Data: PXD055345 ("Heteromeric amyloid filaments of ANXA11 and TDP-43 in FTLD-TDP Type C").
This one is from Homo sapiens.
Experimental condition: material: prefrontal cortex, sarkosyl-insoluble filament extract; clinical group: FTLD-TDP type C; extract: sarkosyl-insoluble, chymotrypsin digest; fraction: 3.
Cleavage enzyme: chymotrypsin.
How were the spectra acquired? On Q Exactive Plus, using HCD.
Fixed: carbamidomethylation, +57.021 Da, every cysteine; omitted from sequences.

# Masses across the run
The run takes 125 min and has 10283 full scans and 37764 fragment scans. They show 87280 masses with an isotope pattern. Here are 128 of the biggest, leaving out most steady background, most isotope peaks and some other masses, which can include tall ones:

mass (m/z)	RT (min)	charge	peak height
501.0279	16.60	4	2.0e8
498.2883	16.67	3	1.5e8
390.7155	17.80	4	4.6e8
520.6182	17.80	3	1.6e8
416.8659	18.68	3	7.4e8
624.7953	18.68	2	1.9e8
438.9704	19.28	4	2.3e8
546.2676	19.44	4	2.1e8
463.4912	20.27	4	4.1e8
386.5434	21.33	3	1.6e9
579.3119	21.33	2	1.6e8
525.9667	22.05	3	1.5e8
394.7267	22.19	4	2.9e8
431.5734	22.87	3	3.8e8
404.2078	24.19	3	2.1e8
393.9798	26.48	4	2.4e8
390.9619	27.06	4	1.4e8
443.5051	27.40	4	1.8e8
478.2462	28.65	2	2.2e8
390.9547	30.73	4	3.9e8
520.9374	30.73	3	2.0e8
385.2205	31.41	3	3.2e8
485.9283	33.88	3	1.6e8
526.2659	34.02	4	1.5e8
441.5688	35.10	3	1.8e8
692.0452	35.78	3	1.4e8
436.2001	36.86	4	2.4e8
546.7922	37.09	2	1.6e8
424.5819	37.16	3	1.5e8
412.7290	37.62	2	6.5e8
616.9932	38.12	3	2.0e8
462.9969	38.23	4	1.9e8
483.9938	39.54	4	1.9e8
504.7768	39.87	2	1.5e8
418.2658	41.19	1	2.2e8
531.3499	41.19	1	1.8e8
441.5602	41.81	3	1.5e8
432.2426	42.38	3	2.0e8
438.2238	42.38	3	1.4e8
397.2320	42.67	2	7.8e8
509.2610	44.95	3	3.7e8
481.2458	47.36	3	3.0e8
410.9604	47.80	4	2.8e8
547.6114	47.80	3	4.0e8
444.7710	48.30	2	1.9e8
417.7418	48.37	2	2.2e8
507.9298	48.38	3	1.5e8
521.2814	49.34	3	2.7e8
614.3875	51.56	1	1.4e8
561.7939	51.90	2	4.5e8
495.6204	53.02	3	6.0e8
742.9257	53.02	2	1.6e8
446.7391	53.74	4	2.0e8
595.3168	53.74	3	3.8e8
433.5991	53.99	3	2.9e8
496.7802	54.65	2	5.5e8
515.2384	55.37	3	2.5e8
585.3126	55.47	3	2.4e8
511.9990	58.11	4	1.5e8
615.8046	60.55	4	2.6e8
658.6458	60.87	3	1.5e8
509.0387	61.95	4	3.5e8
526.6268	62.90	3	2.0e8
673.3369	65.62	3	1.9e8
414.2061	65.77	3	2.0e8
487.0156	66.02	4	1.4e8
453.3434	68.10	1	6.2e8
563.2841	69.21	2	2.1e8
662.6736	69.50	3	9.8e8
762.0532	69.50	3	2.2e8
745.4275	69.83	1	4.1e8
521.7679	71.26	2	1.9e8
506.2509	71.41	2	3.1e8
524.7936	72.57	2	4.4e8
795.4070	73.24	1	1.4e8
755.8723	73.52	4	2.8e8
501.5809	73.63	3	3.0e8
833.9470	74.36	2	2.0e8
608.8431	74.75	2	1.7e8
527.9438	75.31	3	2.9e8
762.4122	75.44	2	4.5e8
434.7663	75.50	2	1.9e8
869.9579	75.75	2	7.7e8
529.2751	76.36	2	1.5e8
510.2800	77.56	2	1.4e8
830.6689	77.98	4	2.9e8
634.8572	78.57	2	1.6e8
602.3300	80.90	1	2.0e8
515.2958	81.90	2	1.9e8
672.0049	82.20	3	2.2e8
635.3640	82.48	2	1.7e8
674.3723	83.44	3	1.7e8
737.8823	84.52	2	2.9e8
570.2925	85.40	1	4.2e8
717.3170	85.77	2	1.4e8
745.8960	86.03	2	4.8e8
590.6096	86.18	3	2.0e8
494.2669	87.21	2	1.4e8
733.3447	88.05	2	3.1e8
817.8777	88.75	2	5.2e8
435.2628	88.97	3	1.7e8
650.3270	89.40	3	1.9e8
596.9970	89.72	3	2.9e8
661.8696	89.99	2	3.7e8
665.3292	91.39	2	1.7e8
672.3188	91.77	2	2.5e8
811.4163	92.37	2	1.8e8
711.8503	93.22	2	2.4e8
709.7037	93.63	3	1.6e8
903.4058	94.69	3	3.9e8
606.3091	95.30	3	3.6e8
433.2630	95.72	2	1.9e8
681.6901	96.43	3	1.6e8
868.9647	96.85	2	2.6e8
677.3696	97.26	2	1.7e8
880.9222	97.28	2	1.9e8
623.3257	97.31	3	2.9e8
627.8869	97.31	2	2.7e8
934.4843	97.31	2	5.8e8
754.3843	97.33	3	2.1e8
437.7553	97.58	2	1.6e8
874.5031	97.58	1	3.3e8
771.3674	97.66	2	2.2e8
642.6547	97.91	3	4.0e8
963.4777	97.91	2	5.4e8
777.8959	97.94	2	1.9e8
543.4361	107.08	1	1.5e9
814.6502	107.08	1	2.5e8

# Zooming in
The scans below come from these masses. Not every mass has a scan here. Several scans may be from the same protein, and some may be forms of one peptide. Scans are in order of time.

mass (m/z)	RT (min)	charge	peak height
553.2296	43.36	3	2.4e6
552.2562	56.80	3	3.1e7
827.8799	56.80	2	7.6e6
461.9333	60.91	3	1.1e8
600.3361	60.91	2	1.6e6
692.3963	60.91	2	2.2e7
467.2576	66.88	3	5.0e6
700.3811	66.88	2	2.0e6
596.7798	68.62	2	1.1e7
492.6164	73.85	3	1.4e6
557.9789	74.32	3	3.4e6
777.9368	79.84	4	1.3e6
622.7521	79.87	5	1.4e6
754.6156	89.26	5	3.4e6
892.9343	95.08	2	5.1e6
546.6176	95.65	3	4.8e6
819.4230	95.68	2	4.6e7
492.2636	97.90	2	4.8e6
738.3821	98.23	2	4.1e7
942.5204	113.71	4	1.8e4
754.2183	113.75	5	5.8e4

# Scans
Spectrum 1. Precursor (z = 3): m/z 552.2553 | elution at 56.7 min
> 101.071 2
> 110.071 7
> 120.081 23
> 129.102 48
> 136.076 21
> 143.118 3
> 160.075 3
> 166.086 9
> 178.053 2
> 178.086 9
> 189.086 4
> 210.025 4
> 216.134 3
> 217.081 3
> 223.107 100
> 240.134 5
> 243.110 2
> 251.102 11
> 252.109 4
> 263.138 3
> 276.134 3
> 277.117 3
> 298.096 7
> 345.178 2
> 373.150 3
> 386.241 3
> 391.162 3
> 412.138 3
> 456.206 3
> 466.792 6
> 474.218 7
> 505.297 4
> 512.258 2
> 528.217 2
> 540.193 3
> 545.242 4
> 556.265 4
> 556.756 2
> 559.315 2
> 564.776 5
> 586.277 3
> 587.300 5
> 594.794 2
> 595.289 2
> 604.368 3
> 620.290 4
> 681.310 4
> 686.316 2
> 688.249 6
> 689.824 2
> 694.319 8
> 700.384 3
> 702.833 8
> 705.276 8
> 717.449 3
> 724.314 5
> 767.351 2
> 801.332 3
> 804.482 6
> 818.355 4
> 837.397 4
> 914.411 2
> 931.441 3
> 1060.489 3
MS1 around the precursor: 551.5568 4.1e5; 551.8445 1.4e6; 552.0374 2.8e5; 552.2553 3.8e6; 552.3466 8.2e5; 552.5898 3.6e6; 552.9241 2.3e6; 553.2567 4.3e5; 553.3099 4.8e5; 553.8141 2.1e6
Peptide: SYSEKELICHNQF
Probability: 99%
Other contenders: nothing close
Protein: Peroxisomal multifunctional enzyme type 2 (HSD17B4, P51659)
Labelled peaks: {"166.086": "y1+", "545.242": "y4+", "705.276": "y5+", "818.355": "y6+", "931.441": "y7+", "1060.489": "y8+", "594.794": "y9++", "702.833": "y11++", "251.102": "b2+", "724.314": "b6+", "837.397": "b7+", "681.310": "b11++", "276.134": "y2-H2O+", "277.117": "y2-NH3+", "391.162": "y3-NH3+", "528.217": "y4-NH3+", "688.249": "y5-NH3+", "801.332": "y6-NH3+", "914.411": "y7-NH3+", "586.277": "y9-NH3++", "694.319": "y11-NH3++", "223.107": "a2+", "189.086": "internal SE-CO", "217.081": "internal SE", "243.110": "internal NQ", "252.109": "internal HN", "298.096": "internal CH", "345.178": "internal SEK", "412.138": "internal CHN", "474.218": "internal SEKE", "540.193": "internal CHNQ", "101.071": "Q immonium", "110.071": "H immonium", "120.081": "F immonium", "136.076": "Y immonium"}
Another precursor seems to contribute: GLKSLVSKGTL/2 at m/z 551.85, with b4+ 386.241, y5+ 505.297, y6+ 604.368, y7+ 717.449, y8+ 804.482

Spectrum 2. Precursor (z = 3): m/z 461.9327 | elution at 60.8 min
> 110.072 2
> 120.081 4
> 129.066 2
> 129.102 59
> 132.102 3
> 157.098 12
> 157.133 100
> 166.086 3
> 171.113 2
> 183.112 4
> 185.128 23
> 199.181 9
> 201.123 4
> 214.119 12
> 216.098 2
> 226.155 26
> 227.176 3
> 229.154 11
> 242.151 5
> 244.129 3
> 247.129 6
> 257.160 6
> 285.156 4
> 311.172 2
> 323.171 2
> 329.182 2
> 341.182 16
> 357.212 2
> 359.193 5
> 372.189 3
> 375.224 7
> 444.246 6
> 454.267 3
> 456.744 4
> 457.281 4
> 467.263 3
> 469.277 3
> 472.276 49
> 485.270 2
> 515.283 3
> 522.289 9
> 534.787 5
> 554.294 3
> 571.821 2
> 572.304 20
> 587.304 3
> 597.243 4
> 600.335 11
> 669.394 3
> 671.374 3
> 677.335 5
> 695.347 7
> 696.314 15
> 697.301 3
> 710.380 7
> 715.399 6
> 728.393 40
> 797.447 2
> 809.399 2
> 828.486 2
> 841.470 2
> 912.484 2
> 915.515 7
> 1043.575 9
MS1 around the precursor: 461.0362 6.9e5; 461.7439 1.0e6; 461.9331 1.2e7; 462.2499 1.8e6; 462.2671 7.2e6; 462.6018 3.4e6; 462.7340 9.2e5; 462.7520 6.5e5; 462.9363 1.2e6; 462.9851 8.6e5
Peptide: ALGVGASIKDPKDL
Probability: 99%
Other contenders: nothing close
Protein: Peroxisomal multifunctional enzyme type 2 (HSD17B4, P51659)
Labelled peaks: {"132.102": "y1+", "247.129": "y2+", "375.224": "y3+", "472.276": "y4+", "587.304": "y5+", "715.399": "y6+", "828.486": "y7+", "915.515": "y8+", "1043.575": "y10+", "522.289": "y10++", "571.821": "y11++", "600.335": "y12++", "185.128": "b2+", "242.151": "b3+", "469.277": "b6+", "669.394": "b8+", "357.212": "y3-H2O+", "454.267": "y4-H2O+", "485.270": "y9-NH3++", "157.133": "a2+", "129.066": "internal GA", "129.102": "internal GV-CO", "157.098": "internal GV", "171.113": "internal LG", "183.112": "internal SI-H2O", "201.123": "internal SI", "214.119": "internal GVG", "216.098": "internal GAS", "226.155": "internal PK", "244.129": "internal KD", "285.156": "internal GVGA", "329.182": "internal GASI", "341.182": "internal KDP", "444.246": "internal SIKD"}

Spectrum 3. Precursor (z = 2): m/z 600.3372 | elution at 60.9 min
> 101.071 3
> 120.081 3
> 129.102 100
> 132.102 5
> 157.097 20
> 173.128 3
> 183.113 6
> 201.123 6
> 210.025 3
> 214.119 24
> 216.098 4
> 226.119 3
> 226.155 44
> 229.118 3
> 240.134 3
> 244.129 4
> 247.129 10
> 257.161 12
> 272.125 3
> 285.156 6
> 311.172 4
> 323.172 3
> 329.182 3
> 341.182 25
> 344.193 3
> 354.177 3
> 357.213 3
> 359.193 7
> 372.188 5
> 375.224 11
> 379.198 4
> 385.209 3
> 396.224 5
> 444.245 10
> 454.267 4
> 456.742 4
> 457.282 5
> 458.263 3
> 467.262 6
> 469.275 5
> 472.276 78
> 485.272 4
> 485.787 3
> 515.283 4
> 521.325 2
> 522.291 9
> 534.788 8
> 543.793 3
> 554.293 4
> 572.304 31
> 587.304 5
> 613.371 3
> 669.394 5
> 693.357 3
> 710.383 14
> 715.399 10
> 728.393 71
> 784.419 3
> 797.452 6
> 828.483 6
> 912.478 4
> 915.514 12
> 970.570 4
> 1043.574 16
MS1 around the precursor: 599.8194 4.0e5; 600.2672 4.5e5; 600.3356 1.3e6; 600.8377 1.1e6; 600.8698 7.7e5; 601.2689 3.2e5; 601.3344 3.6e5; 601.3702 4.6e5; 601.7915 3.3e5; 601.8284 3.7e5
Against scan 2, this peptide measures about 184.12 Da lighter. The peaks in common include scan 2's y3+, y4+, y5+, y6+, y7+, y8+, y10+ and y10++. Shifted by that mass: scan 2's b6+ to 285.156 (b4+ here), b8+ to 485.272 (b6+ here).
Peptide: GVGASIKDPKDL
Probability: 99%
Other contenders: nothing close
Protein: Peroxisomal multifunctional enzyme type 2 (HSD17B4, P51659)
Labelled peaks: {"132.102": "y1+", "247.129": "y2+", "375.224": "y3+", "472.276": "y4+", "587.304": "y5+", "715.399": "y6+", "828.483": "y7+", "915.514": "y8+", "458.263": "y8++", "1043.574": "y10+", "522.291": "y10++", "157.097": "b2+", "214.119": "b3+", "285.156": "b4+", "372.188": "b5+", "485.272": "b6+", "613.371": "b7+", "728.393": "b8+", "534.788": "b11++", "229.118": "y2-H2O+", "357.213": "y3-H2O+", "454.267": "y4-H2O+", "354.177": "b5-H2O+", "467.262": "b6-H2O+", "710.383": "b8-H2O+", "129.102": "a2+", "257.161": "a4+", "344.193": "a5+", "173.128": "internal SI-CO", "183.113": "internal SI-H2O", "201.123": "internal SI", "216.098": "internal GAS", "226.155": "internal PK", "244.129": "internal KD", "329.182": "internal GASI", "341.182": "internal KDP", "444.245": "internal SIKD", "469.275": "internal KDPK"}

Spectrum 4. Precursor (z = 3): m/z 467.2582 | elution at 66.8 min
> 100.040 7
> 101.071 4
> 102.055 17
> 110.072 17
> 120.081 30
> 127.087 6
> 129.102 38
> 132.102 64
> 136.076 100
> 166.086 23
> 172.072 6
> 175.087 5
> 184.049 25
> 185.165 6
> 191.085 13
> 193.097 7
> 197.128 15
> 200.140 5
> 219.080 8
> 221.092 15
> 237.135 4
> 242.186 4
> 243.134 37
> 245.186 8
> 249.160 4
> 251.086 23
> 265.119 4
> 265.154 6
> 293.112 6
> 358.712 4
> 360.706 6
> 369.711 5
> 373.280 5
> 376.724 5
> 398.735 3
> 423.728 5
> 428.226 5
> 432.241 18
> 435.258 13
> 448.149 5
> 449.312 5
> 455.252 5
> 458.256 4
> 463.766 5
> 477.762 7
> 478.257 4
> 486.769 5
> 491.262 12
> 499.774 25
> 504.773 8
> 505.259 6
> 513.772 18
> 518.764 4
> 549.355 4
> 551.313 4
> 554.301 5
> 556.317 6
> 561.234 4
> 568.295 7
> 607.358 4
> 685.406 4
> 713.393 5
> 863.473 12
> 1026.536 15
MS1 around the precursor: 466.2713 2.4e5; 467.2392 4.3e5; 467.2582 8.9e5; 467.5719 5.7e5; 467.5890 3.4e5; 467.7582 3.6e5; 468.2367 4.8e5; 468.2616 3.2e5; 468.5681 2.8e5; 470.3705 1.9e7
Peptide: AKVLHGEQYLEL
Probability: 90%
Other contenders: nothing close
Protein: Peroxisomal multifunctional enzyme type 2 (HSD17B4, P51659)
Labelled peaks: {"132.102": "y1+", "200.140": "b2+", "549.355": "b5+", "863.473": "b8+", "432.241": "b8++", "1026.536": "b9+", "513.772": "b9++", "243.134": "y2-H2O+", "423.728": "b8-NH3++", "505.259": "b9-NH3++", "101.071": "Q immonium", "102.055": "E immonium", "110.072": "H immonium", "136.076": "Y immonium"}

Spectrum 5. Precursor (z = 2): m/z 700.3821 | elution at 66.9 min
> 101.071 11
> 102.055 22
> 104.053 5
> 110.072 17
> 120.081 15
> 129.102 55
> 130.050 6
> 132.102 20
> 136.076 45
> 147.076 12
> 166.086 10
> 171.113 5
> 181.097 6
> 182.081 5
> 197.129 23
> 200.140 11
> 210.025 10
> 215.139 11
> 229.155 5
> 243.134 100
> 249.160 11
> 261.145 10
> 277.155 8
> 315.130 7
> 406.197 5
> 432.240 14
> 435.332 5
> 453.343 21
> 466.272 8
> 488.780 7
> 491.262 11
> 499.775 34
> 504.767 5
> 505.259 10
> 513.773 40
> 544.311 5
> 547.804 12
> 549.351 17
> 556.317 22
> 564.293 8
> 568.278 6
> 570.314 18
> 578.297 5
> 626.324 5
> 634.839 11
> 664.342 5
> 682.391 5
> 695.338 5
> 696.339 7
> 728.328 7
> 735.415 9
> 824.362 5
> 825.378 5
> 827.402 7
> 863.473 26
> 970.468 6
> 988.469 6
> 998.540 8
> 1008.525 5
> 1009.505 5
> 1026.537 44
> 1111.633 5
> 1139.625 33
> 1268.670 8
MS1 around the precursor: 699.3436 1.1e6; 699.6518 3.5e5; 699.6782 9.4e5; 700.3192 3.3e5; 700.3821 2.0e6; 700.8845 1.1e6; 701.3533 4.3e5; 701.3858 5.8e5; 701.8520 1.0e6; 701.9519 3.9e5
The same neutral mass as scan 4, in a different charge state and at about the same time. Recurring here: that scan's b2+, b5+, b8+, b8++, b9+, b9++ and y1+.
Peptide: AKVLHGEQYLEL
Probability: 98%
Other contenders: nothing close
Protein: Peroxisomal multifunctional enzyme type 2 (HSD17B4, P51659)
Labelled peaks: {"132.102": "y1+", "261.145": "y2+", "988.469": "y8+", "200.140": "b2+", "549.351": "b5+", "735.415": "b7+", "863.473": "b8+", "432.240": "b8++", "1026.537": "b9+", "513.773": "b9++", "1139.625": "b10+", "570.314": "b10++", "1268.670": "b11+", "634.839": "b11++", "243.134": "y2-H2O+", "970.468": "y8-H2O+", "1008.525": "b9-H2O+", "1009.505": "b9-NH3+", "504.767": "b9-H2O++", "505.259": "b9-NH3++", "626.324": "b11-NH3++", "998.540": "a9+", "1111.633": "a10+", "249.160": "internal YL-CO", "277.155": "internal YL", "315.130": "internal GEQ", "406.197": "internal YLE", "101.071": "Q immonium", "102.055": "E immonium", "110.072": "H immonium", "136.076": "Y immonium"}

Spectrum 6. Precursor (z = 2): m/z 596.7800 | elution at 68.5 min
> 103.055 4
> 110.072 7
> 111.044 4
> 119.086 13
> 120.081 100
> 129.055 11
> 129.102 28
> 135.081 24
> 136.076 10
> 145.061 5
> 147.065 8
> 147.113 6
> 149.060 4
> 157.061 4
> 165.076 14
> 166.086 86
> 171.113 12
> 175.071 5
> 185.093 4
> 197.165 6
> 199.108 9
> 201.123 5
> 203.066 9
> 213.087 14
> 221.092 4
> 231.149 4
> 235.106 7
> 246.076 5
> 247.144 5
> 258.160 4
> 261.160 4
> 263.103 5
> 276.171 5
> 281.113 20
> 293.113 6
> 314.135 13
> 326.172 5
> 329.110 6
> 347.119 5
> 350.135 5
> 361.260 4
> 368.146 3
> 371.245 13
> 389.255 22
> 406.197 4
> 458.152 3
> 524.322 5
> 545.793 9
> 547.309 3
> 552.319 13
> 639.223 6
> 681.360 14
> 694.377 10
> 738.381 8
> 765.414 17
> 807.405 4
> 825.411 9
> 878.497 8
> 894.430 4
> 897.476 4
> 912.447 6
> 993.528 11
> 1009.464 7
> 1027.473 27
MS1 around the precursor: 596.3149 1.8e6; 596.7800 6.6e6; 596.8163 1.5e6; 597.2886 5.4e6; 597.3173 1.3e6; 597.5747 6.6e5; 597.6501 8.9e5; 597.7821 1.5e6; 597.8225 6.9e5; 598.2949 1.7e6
Peptide: KFIYEGSSDF
Probability: 99%
Other contenders: nothing close
Protein: Peroxisomal multifunctional enzyme type 2 (HSD17B4, P51659)
Labelled peaks: {"166.086": "y1+", "281.113": "y2+", "368.146": "y3+", "276.171": "b2+", "389.255": "b3+", "552.319": "b4+", "681.360": "b5+", "738.381": "b6+", "825.411": "b7+", "912.447": "b8+", "1027.473": "b9+", "263.103": "y2-H2O+", "350.135": "y3-H2O+", "258.160": "b2-H2O+", "371.245": "b3-H2O+", "807.405": "b7-H2O+", "894.430": "b8-H2O+", "1009.464": "b9-H2O+", "361.260": "a3+", "524.322": "a4+", "145.061": "internal GS", "157.061": "internal SS-H2O", "175.071": "internal SS", "203.066": "internal SD", "261.160": "internal FI", "293.113": "internal YE", "347.119": "internal GSSD", "406.197": "internal IYE", "120.081": "F immonium", "136.076": "Y immonium"}

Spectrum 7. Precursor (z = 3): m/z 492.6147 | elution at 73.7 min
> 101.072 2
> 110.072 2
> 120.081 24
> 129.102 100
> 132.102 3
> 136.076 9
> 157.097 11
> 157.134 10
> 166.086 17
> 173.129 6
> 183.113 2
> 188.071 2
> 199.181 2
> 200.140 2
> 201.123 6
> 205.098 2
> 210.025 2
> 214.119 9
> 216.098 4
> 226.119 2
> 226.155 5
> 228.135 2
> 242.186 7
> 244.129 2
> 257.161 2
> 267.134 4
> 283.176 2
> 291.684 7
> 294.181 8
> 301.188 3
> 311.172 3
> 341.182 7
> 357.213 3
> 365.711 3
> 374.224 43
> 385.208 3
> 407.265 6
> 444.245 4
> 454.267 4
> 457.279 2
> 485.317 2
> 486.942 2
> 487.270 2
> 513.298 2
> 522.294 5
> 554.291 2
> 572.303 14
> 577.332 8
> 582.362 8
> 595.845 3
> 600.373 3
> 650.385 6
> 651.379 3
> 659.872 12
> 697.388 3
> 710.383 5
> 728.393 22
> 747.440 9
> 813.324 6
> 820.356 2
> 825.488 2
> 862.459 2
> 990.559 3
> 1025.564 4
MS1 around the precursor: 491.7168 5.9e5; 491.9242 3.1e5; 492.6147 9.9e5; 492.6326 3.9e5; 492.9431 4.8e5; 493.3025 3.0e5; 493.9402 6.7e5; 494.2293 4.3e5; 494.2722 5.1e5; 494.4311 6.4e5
Peptide: GVGASIKDPKDLKF as its M+1 isotope
Probability: 99%
Other contenders: nothing close
Protein: Peroxisomal multifunctional enzyme type 2 (HSD17B4, P51659)
Labelled peaks: {"166.086": "y1+", "294.181": "y2+", "407.265": "y3+", "522.294": "y4+", "650.385": "y5+", "747.440": "y6+", "374.224": "y6++", "862.459": "y7+", "990.559": "y8+", "595.845": "y10++", "659.872": "y12++", "157.097": "b2+", "214.119": "b3+", "728.393": "b8+", "365.711": "y6-NH3++", "487.270": "y8-NH3++", "710.383": "b8-H2O+", "129.102": "a2+", "173.129": "internal SI-CO", "183.113": "internal SI-H2O", "201.123": "internal SI", "216.098": "internal GAS", "226.155": "internal PK", "228.135": "internal VGA", "242.186": "internal IK", "244.129": "internal KD", "341.182": "internal KDP", "357.213": "internal IKD", "444.245": "internal SIKD", "454.267": "internal IKDP", "582.362": "internal PKDLK", "120.081": "F immonium"}

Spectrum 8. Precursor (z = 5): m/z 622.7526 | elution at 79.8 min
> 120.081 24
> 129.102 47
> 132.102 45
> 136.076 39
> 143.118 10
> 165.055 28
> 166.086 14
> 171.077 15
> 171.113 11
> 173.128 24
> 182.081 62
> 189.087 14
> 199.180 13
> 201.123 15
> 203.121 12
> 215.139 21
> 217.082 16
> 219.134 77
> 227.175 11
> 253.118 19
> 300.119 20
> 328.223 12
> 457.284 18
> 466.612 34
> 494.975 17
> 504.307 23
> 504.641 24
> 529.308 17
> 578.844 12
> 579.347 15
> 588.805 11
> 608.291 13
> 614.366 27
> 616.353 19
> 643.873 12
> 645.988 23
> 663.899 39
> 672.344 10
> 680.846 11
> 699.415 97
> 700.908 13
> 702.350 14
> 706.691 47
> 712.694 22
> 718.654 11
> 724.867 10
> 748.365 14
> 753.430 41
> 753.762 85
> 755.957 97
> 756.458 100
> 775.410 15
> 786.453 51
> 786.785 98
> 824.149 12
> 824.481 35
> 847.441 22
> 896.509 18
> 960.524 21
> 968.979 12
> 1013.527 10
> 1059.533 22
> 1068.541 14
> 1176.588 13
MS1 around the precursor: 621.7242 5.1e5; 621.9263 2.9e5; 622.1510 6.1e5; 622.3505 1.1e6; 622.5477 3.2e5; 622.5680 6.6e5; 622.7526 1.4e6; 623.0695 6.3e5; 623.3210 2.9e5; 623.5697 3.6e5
Peptide: GGKRTSDKVKVAVAIPNRPPDAVLTDTTSL as its M+3 isotope
Probability: 90%
Other contenders: nothing close
Protein: Peroxisomal multifunctional enzyme type 2 (HSD17B4, P51659)
Labelled peaks: {"132.102": "y1+", "219.134": "y2+", "702.350": "b7+", "529.308": "b10++", "578.844": "b11++", "614.366": "b12++", "663.899": "b13++", "699.415": "b14++", "466.612": "b14+++", "755.957": "b15++", "504.307": "b15+++", "753.430": "b22+++", "786.453": "b23+++", "824.149": "b24+++", "201.123": "y2-H2O+", "504.641": "b15+++ M+1", "579.347": "b11++ M+1", "753.762": "b22+++ M+1", "756.458": "b15++ M+1", "786.785": "b23+++ M+1", "824.481": "b24+++ M+1"}

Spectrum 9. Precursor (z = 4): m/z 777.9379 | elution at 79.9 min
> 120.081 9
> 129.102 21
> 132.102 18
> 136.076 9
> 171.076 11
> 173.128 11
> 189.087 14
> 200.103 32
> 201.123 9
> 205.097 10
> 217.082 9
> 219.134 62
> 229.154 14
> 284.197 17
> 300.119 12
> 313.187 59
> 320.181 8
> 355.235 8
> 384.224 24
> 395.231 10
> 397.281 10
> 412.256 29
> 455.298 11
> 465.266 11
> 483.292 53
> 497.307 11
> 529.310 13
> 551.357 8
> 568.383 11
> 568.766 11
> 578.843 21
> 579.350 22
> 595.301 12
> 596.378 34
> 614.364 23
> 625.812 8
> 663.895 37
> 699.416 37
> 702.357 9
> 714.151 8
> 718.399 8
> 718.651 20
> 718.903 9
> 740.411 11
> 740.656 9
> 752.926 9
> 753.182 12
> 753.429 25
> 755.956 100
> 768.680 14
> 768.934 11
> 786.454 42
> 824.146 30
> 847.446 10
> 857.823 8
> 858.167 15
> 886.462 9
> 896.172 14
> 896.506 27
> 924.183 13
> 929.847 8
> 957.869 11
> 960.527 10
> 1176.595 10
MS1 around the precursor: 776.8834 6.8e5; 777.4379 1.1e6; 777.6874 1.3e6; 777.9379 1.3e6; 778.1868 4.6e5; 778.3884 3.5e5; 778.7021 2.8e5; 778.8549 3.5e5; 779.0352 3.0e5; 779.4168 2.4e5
Peptide: GGKRTSDKVKVAVAIPNRPPDAVLTDTTSL as its M+2 isotope
Probability: 98%
Other contenders: nothing close
Protein: Peroxisomal multifunctional enzyme type 2 (HSD17B4, P51659)
Labelled peaks: {"132.102": "y1+", "219.134": "y2+", "320.181": "y3+", "702.357": "b7+", "465.266": "b9++", "529.310": "b10++", "578.843": "b11++", "614.364": "b12++", "663.895": "b13++", "699.416": "b14++", "755.956": "b15++", "753.429": "b22+++", "786.454": "b23+++", "824.146": "b24+++", "857.823": "b25+++", "896.172": "b26+++", "929.847": "b27+++", "201.123": "y2-H2O+", "171.076": "internal TS-H2O", "189.087": "internal TS", "217.082": "internal TD", "284.197": "internal VAI", "355.235": "internal AVAI", "579.350": "b11++ M+1", "896.506": "b26+++ M+1"}

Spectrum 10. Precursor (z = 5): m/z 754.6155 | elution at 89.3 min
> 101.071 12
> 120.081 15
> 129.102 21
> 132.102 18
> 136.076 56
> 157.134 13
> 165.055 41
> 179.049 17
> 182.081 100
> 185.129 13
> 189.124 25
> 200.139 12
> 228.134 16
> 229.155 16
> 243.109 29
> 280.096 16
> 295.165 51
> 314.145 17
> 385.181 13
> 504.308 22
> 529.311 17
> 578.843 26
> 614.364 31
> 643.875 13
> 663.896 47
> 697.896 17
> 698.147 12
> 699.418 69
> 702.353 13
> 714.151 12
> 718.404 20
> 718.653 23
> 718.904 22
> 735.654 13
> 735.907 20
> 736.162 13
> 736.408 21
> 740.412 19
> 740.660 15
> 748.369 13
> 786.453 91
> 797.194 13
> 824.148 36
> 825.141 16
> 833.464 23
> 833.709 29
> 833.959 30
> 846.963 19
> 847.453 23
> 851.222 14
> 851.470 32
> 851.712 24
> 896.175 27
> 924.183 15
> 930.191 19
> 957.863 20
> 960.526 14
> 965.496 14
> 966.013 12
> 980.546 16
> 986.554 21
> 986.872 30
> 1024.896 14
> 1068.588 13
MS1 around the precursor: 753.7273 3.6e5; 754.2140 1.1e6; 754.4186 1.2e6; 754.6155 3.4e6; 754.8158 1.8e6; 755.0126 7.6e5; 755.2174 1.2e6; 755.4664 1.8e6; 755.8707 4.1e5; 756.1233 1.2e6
Peptide: GGKRTSDKVKVAVAIPNRPPDAVLTDTTSLNQAALY as its M+2 isotope
Probability: 85%
Other contenders: nothing close
Protein: Peroxisomal multifunctional enzyme type 2 (HSD17B4, P51659)
Labelled peaks: {"182.081": "y1+", "295.165": "y2+", "702.353": "b7+", "529.311": "b10++", "578.843": "b11++", "614.364": "b12++", "663.896": "b13++", "699.418": "b14++", "504.308": "b15+++", "786.453": "b23+++", "824.148": "b24+++", "896.175": "b26+++", "314.145": "internal NQA", "385.181": "internal NQAA", "101.071": "Q immonium", "136.076": "Y immonium"}

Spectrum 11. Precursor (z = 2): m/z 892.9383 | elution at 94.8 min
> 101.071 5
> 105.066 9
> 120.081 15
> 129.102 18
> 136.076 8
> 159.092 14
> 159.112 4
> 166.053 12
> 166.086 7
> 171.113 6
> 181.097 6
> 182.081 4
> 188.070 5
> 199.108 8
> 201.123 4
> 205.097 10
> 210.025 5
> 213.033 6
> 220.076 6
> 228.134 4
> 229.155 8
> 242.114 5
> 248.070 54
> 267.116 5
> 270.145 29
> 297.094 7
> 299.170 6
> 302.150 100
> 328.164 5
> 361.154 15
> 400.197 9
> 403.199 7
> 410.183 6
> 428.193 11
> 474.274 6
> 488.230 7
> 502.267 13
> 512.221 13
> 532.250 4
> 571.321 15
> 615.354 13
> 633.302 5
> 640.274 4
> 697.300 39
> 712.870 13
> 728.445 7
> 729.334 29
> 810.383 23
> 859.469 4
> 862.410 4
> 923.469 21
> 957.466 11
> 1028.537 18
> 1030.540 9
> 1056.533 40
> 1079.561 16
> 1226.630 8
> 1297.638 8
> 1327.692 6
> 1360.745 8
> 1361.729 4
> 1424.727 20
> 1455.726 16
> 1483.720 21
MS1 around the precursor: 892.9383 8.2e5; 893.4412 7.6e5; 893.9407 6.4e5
Peptide: SCLPTFGVIIGQKSMM(+15.99)
Probability: 60%
Other contenders: SCLPTFGVIIGQKSM(+15.99)M, probability 40%
Protein: Peroxisomal multifunctional enzyme type 2 (HSD17B4, P51659)
Labelled peaks (top candidate): {"166.053": "y1+", "297.094": "y2+", "512.221": "y4+", "640.274": "y5+", "697.300": "y6+", "810.383": "y7+", "923.469": "y8+", "1079.561": "y10+", "1226.630": "y11+", "1424.727": "y13+", "712.870": "y13++", "248.070": "b2+", "361.154": "b3+", "862.410": "b8+", "633.302": "y6-CH4SO+", "859.469": "y8-CH4SO+", "220.076": "a2+", "299.170": "internal IGQ", "403.199": "internal PTFG", "502.267": "internal PTFGV", "615.354": "internal PTFGVI", "101.071": "Q immonium", "120.081": "F immonium"}

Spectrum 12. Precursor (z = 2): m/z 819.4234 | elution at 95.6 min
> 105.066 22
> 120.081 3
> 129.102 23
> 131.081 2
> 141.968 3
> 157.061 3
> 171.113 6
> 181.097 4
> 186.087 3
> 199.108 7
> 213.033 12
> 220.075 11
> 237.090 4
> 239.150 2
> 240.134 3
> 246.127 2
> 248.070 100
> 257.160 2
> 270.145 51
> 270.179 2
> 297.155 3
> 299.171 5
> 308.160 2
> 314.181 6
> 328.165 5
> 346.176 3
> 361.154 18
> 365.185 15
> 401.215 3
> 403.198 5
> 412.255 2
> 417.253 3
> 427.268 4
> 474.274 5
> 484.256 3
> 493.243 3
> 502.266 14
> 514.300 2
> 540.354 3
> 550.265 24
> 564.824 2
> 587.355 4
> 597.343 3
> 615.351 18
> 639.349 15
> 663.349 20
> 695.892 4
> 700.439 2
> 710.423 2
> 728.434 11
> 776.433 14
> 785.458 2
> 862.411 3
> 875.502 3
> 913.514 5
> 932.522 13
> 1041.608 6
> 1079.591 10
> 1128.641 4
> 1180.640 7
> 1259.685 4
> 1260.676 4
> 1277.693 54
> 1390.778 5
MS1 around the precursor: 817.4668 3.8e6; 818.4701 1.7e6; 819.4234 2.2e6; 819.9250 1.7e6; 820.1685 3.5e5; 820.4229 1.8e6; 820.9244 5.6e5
Peptide: SCLPTFGVIIGQKSM
Probability: 99%
Other contenders: nothing close
Protein: Peroxisomal multifunctional enzyme type 2 (HSD17B4, P51659)
Labelled peaks: {"237.090": "y2+", "365.185": "y3+", "493.243": "y4+", "550.265": "y5+", "663.349": "y6+", "776.433": "y7+", "875.502": "y8+", "932.522": "y9+", "1079.591": "y10+", "1180.640": "y11+", "1277.693": "y12+", "639.349": "y12++", "1390.778": "y13+", "695.892": "y13++", "248.070": "b2+", "361.154": "b3+", "862.411": "b8+", "1259.685": "y12-H2O+", "1260.676": "y12-NH3+", "220.075": "a2+", "171.113": "internal IG", "181.097": "internal PT-H2O", "186.087": "internal GQ", "199.108": "internal PT", "257.160": "internal QK", "270.179": "internal GVI", "299.171": "internal IGQ", "314.181": "internal GQK", "328.165": "internal PTF-H2O", "346.176": "internal PTF", "401.215": "internal GQKS", "403.198": "internal PTFG", "412.255": "internal IIGQ", "417.253": "internal FGVI", "427.268": "internal IGQK", "502.266": "internal PTFGV", "615.351": "internal PTFGVI", "120.081": "F immonium"}

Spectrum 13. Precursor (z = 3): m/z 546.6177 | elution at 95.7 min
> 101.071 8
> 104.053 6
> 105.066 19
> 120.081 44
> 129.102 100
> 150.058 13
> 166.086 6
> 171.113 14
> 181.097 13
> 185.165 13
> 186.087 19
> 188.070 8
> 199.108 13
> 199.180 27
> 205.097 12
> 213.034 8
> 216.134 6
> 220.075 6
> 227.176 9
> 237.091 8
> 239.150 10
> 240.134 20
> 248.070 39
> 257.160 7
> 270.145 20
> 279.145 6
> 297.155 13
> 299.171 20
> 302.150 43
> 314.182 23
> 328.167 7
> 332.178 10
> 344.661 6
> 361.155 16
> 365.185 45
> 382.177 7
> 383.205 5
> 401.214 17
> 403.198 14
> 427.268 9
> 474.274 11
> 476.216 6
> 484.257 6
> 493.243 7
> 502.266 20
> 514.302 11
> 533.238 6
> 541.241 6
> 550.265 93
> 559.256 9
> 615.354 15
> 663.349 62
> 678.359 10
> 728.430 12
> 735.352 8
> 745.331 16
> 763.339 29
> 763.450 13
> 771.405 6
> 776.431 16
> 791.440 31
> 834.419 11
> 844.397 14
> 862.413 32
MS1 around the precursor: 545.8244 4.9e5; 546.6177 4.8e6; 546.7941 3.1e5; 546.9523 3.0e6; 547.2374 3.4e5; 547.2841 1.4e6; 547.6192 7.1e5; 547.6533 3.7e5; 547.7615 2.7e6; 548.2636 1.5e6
Same neutral mass as scan 12, at another charge and at about the same time. Recurring here: that scan's b3+, b8+, y2+, y3+, y4+, y5+, y6+ and y7+.
Peptide: SCLPTFGVIIGQKSM
Probability: 99%
Other contenders: nothing close
Protein: Peroxisomal multifunctional enzyme type 2 (HSD17B4, P51659)
Labelled peaks: {"150.058": "y1+", "237.091": "y2+", "365.185": "y3+", "493.243": "y4+", "550.265": "y5+", "663.349": "y6+", "332.178": "y6++", "776.431": "y7+", "248.070": "b2+", "361.155": "b3+", "559.256": "b5+", "763.339": "b7+", "862.413": "b8+", "476.216": "y4-NH3+", "533.238": "y5-NH3+", "541.241": "b5-H2O+", "745.331": "b7-H2O+", "844.397": "b8-H2O+", "220.075": "a2+", "735.352": "a7+", "834.419": "a8+", "171.113": "internal IG", "181.097": "internal PT-H2O", "186.087": "internal GQ", "199.108": "internal PT", "199.180": "internal II-CO", "205.097": "internal FG", "216.134": "internal KS", "227.176": "internal II", "257.160": "internal QK", "299.171": "internal IGQ", "314.182": "internal GQK", "401.214": "internal GQKS", "403.198": "internal PTFG", "427.268": "internal IGQK", "502.266": "internal PTFGV", "615.354": "internal PTFGVI", "101.071": "Q immonium", "104.053": "M immonium", "120.081": "F immonium"}

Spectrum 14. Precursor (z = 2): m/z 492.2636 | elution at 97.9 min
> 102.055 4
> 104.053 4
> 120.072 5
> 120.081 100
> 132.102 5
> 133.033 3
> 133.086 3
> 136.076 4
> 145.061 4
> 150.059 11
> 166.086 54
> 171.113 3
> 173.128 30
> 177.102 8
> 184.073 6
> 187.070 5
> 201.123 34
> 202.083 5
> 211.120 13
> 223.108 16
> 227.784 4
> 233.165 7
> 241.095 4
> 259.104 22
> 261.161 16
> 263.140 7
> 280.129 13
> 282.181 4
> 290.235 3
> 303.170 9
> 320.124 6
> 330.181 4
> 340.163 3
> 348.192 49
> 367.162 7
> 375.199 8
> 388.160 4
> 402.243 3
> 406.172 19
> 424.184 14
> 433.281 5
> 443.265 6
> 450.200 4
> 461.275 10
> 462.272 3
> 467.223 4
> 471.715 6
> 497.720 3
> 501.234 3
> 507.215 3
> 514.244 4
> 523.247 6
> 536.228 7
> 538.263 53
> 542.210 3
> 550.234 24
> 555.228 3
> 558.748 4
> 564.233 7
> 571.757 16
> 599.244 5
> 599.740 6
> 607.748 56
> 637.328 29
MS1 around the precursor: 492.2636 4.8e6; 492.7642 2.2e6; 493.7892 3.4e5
Peptide: SLFLVGSGGF
Probability: 99%
Other contenders: nothing close
Protein: Peroxisomal multifunctional enzyme type 2 (HSD17B4, P51659)
Labelled peaks: {"166.086": "y1+", "223.108": "y2+", "280.129": "y3+", "367.162": "y4+", "424.184": "y5+", "523.247": "y6+", "201.123": "b2+", "348.192": "b3+", "461.275": "b4+", "406.172": "y5-H2O+", "330.181": "b3-H2O+", "443.265": "b4-H2O+", "173.128": "a2+", "433.281": "a4+", "145.061": "internal GS", "184.073": "internal GSG-H2O", "202.083": "internal GSG", "233.165": "internal LF-CO", "259.104": "internal GSGG", "261.161": "internal LF", "120.081": "F immonium"}

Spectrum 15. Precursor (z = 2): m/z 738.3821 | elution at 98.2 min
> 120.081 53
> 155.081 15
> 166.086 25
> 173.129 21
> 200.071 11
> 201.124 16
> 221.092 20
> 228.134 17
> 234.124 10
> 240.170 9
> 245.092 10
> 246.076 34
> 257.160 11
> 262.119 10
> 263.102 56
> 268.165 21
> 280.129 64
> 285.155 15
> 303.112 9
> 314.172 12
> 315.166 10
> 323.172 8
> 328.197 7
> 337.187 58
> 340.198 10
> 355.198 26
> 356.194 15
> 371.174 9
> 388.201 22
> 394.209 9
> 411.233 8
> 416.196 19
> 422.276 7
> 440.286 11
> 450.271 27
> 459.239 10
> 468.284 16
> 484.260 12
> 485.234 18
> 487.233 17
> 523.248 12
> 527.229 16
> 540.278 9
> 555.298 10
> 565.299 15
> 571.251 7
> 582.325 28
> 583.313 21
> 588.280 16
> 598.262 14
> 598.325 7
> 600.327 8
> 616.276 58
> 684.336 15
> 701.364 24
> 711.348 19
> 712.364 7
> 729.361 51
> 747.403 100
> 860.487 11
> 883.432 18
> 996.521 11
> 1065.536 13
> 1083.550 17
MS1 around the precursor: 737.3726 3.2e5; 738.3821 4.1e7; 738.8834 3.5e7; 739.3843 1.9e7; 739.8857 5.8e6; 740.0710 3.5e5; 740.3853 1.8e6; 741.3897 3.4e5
Peptide: MGGGLAEIPGLSINF
Probability: 99%
Other contenders: nothing close
Protein: Peroxisomal multifunctional enzyme type 2 (HSD17B4, P51659)
Labelled peaks: {"166.086": "y1+", "280.129": "y2+", "747.403": "y7+", "860.487": "y8+", "303.112": "b4+", "416.196": "b5+", "487.233": "b6+", "616.276": "b7+", "729.361": "b8+", "883.432": "b10+", "996.521": "b11+", "1083.550": "b12+", "262.119": "y2-H2O+", "263.102": "y2-NH3+", "598.262": "b7-H2O+", "711.348": "b8-H2O+", "1065.536": "b12-H2O+", "388.201": "a5+", "459.239": "a6+", "588.280": "a7+", "701.364": "a8+", "155.081": "internal PG", "173.129": "internal LS-CO", "201.124": "internal LS", "228.134": "internal IN", "268.165": "internal IPG", "285.155": "internal GGGL", "314.172": "internal LAE", "315.166": "internal SIN", "355.198": "internal PGLS", "468.284": "internal PGLSI", "582.325": "internal PGLSIN", "120.081": "F immonium"}

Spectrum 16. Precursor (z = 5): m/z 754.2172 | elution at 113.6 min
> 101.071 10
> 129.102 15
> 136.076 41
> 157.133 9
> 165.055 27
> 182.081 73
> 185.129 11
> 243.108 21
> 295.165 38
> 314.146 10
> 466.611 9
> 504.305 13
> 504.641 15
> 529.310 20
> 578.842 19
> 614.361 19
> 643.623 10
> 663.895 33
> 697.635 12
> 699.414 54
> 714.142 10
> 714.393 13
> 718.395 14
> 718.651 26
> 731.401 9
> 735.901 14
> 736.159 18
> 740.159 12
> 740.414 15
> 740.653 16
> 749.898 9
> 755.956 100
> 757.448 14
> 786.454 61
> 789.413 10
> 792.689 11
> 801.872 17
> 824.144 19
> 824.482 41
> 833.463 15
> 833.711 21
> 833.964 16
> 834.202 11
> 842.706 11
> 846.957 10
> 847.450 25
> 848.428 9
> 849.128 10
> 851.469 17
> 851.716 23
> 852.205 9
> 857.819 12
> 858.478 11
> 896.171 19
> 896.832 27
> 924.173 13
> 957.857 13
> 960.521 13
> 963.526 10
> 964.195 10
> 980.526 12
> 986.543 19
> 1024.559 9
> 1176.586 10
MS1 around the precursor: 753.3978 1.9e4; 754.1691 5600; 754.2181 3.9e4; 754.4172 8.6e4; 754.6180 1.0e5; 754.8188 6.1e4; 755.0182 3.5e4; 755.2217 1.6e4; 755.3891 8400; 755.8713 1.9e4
Peptide: GGKRTSDKVKVAVAIPNRPPDAVLTDTTSLNQAALY
Probability: 90%
Other contenders: nothing close
Protein: Peroxisomal multifunctional enzyme type 2 (HSD17B4, P51659)
Labelled peaks: {"182.081": "y1+", "295.165": "y2+", "731.401": "y34^5", "529.310": "b10++", "578.842": "b11++", "614.361": "b12++", "663.895": "b13++", "699.414": "b14++", "466.611": "b14+++", "755.956": "b15++", "504.305": "b15+++", "786.454": "b23+++", "824.144": "b24+++", "857.819": "b25+++", "896.171": "b26+++", "963.526": "b28+++", "157.133": "internal AI-CO", "185.129": "internal AI", "243.108": "internal NQ", "314.146": "internal NQA", "101.071": "Q immonium", "136.076": "Y immonium", "504.641": "b15+++ M+1", "824.482": "b24+++ M+1"}

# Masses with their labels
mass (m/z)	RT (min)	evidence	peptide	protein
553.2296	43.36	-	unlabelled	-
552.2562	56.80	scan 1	SYSEKELICHNQF	HSD17B4
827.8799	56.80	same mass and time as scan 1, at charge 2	SYSEKELICHNQF	HSD17B4
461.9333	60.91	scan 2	ALGVGASIKDPKDL	HSD17B4
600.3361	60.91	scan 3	GVGASIKDPKDL	HSD17B4
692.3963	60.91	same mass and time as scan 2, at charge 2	ALGVGASIKDPKDL	HSD17B4
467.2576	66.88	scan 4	AKVLHGEQYLEL	HSD17B4
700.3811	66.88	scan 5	AKVLHGEQYLEL	HSD17B4
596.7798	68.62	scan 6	KFIYEGSSDF	HSD17B4
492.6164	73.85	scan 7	GVGASIKDPKDLKF as its M+1 isotope	HSD17B4
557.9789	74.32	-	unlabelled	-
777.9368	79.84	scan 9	GGKRTSDKVKVAVAIPNRPPDAVLTDTTSL as its M+2 isotope	HSD17B4
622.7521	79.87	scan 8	GGKRTSDKVKVAVAIPNRPPDAVLTDTTSL as its M+3 isotope	HSD17B4
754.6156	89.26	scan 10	GGKRTSDKVKVAVAIPNRPPDAVLTDTTSLNQAALY as its M+2 isotope	HSD17B4
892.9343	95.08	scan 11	SCLPTFGVIIGQKSMM(+15.99) (site uncertain)	HSD17B4
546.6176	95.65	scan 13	SCLPTFGVIIGQKSM	HSD17B4
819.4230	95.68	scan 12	SCLPTFGVIIGQKSM	HSD17B4
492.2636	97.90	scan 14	SLFLVGSGGF	HSD17B4
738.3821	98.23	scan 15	MGGGLAEIPGLSINF	HSD17B4
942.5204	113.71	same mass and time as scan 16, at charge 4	GGKRTSDKVKVAVAIPNRPPDAVLTDTTSLNQAALY	HSD17B4
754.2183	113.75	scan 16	GGKRTSDKVKVAVAIPNRPPDAVLTDTTSLNQAALY	HSD17B4

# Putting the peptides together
- Scans 1, 2, 3, 4, 5, 6, 7, 8, 9, 10, 11, 12, 13, 14, 15 and 16: 12 peptides of Peroxisomal multifunctional enzyme type 2 (HSD17B4, P51659). These scans cover residues 348-413 and 447-505 of its 736 residues.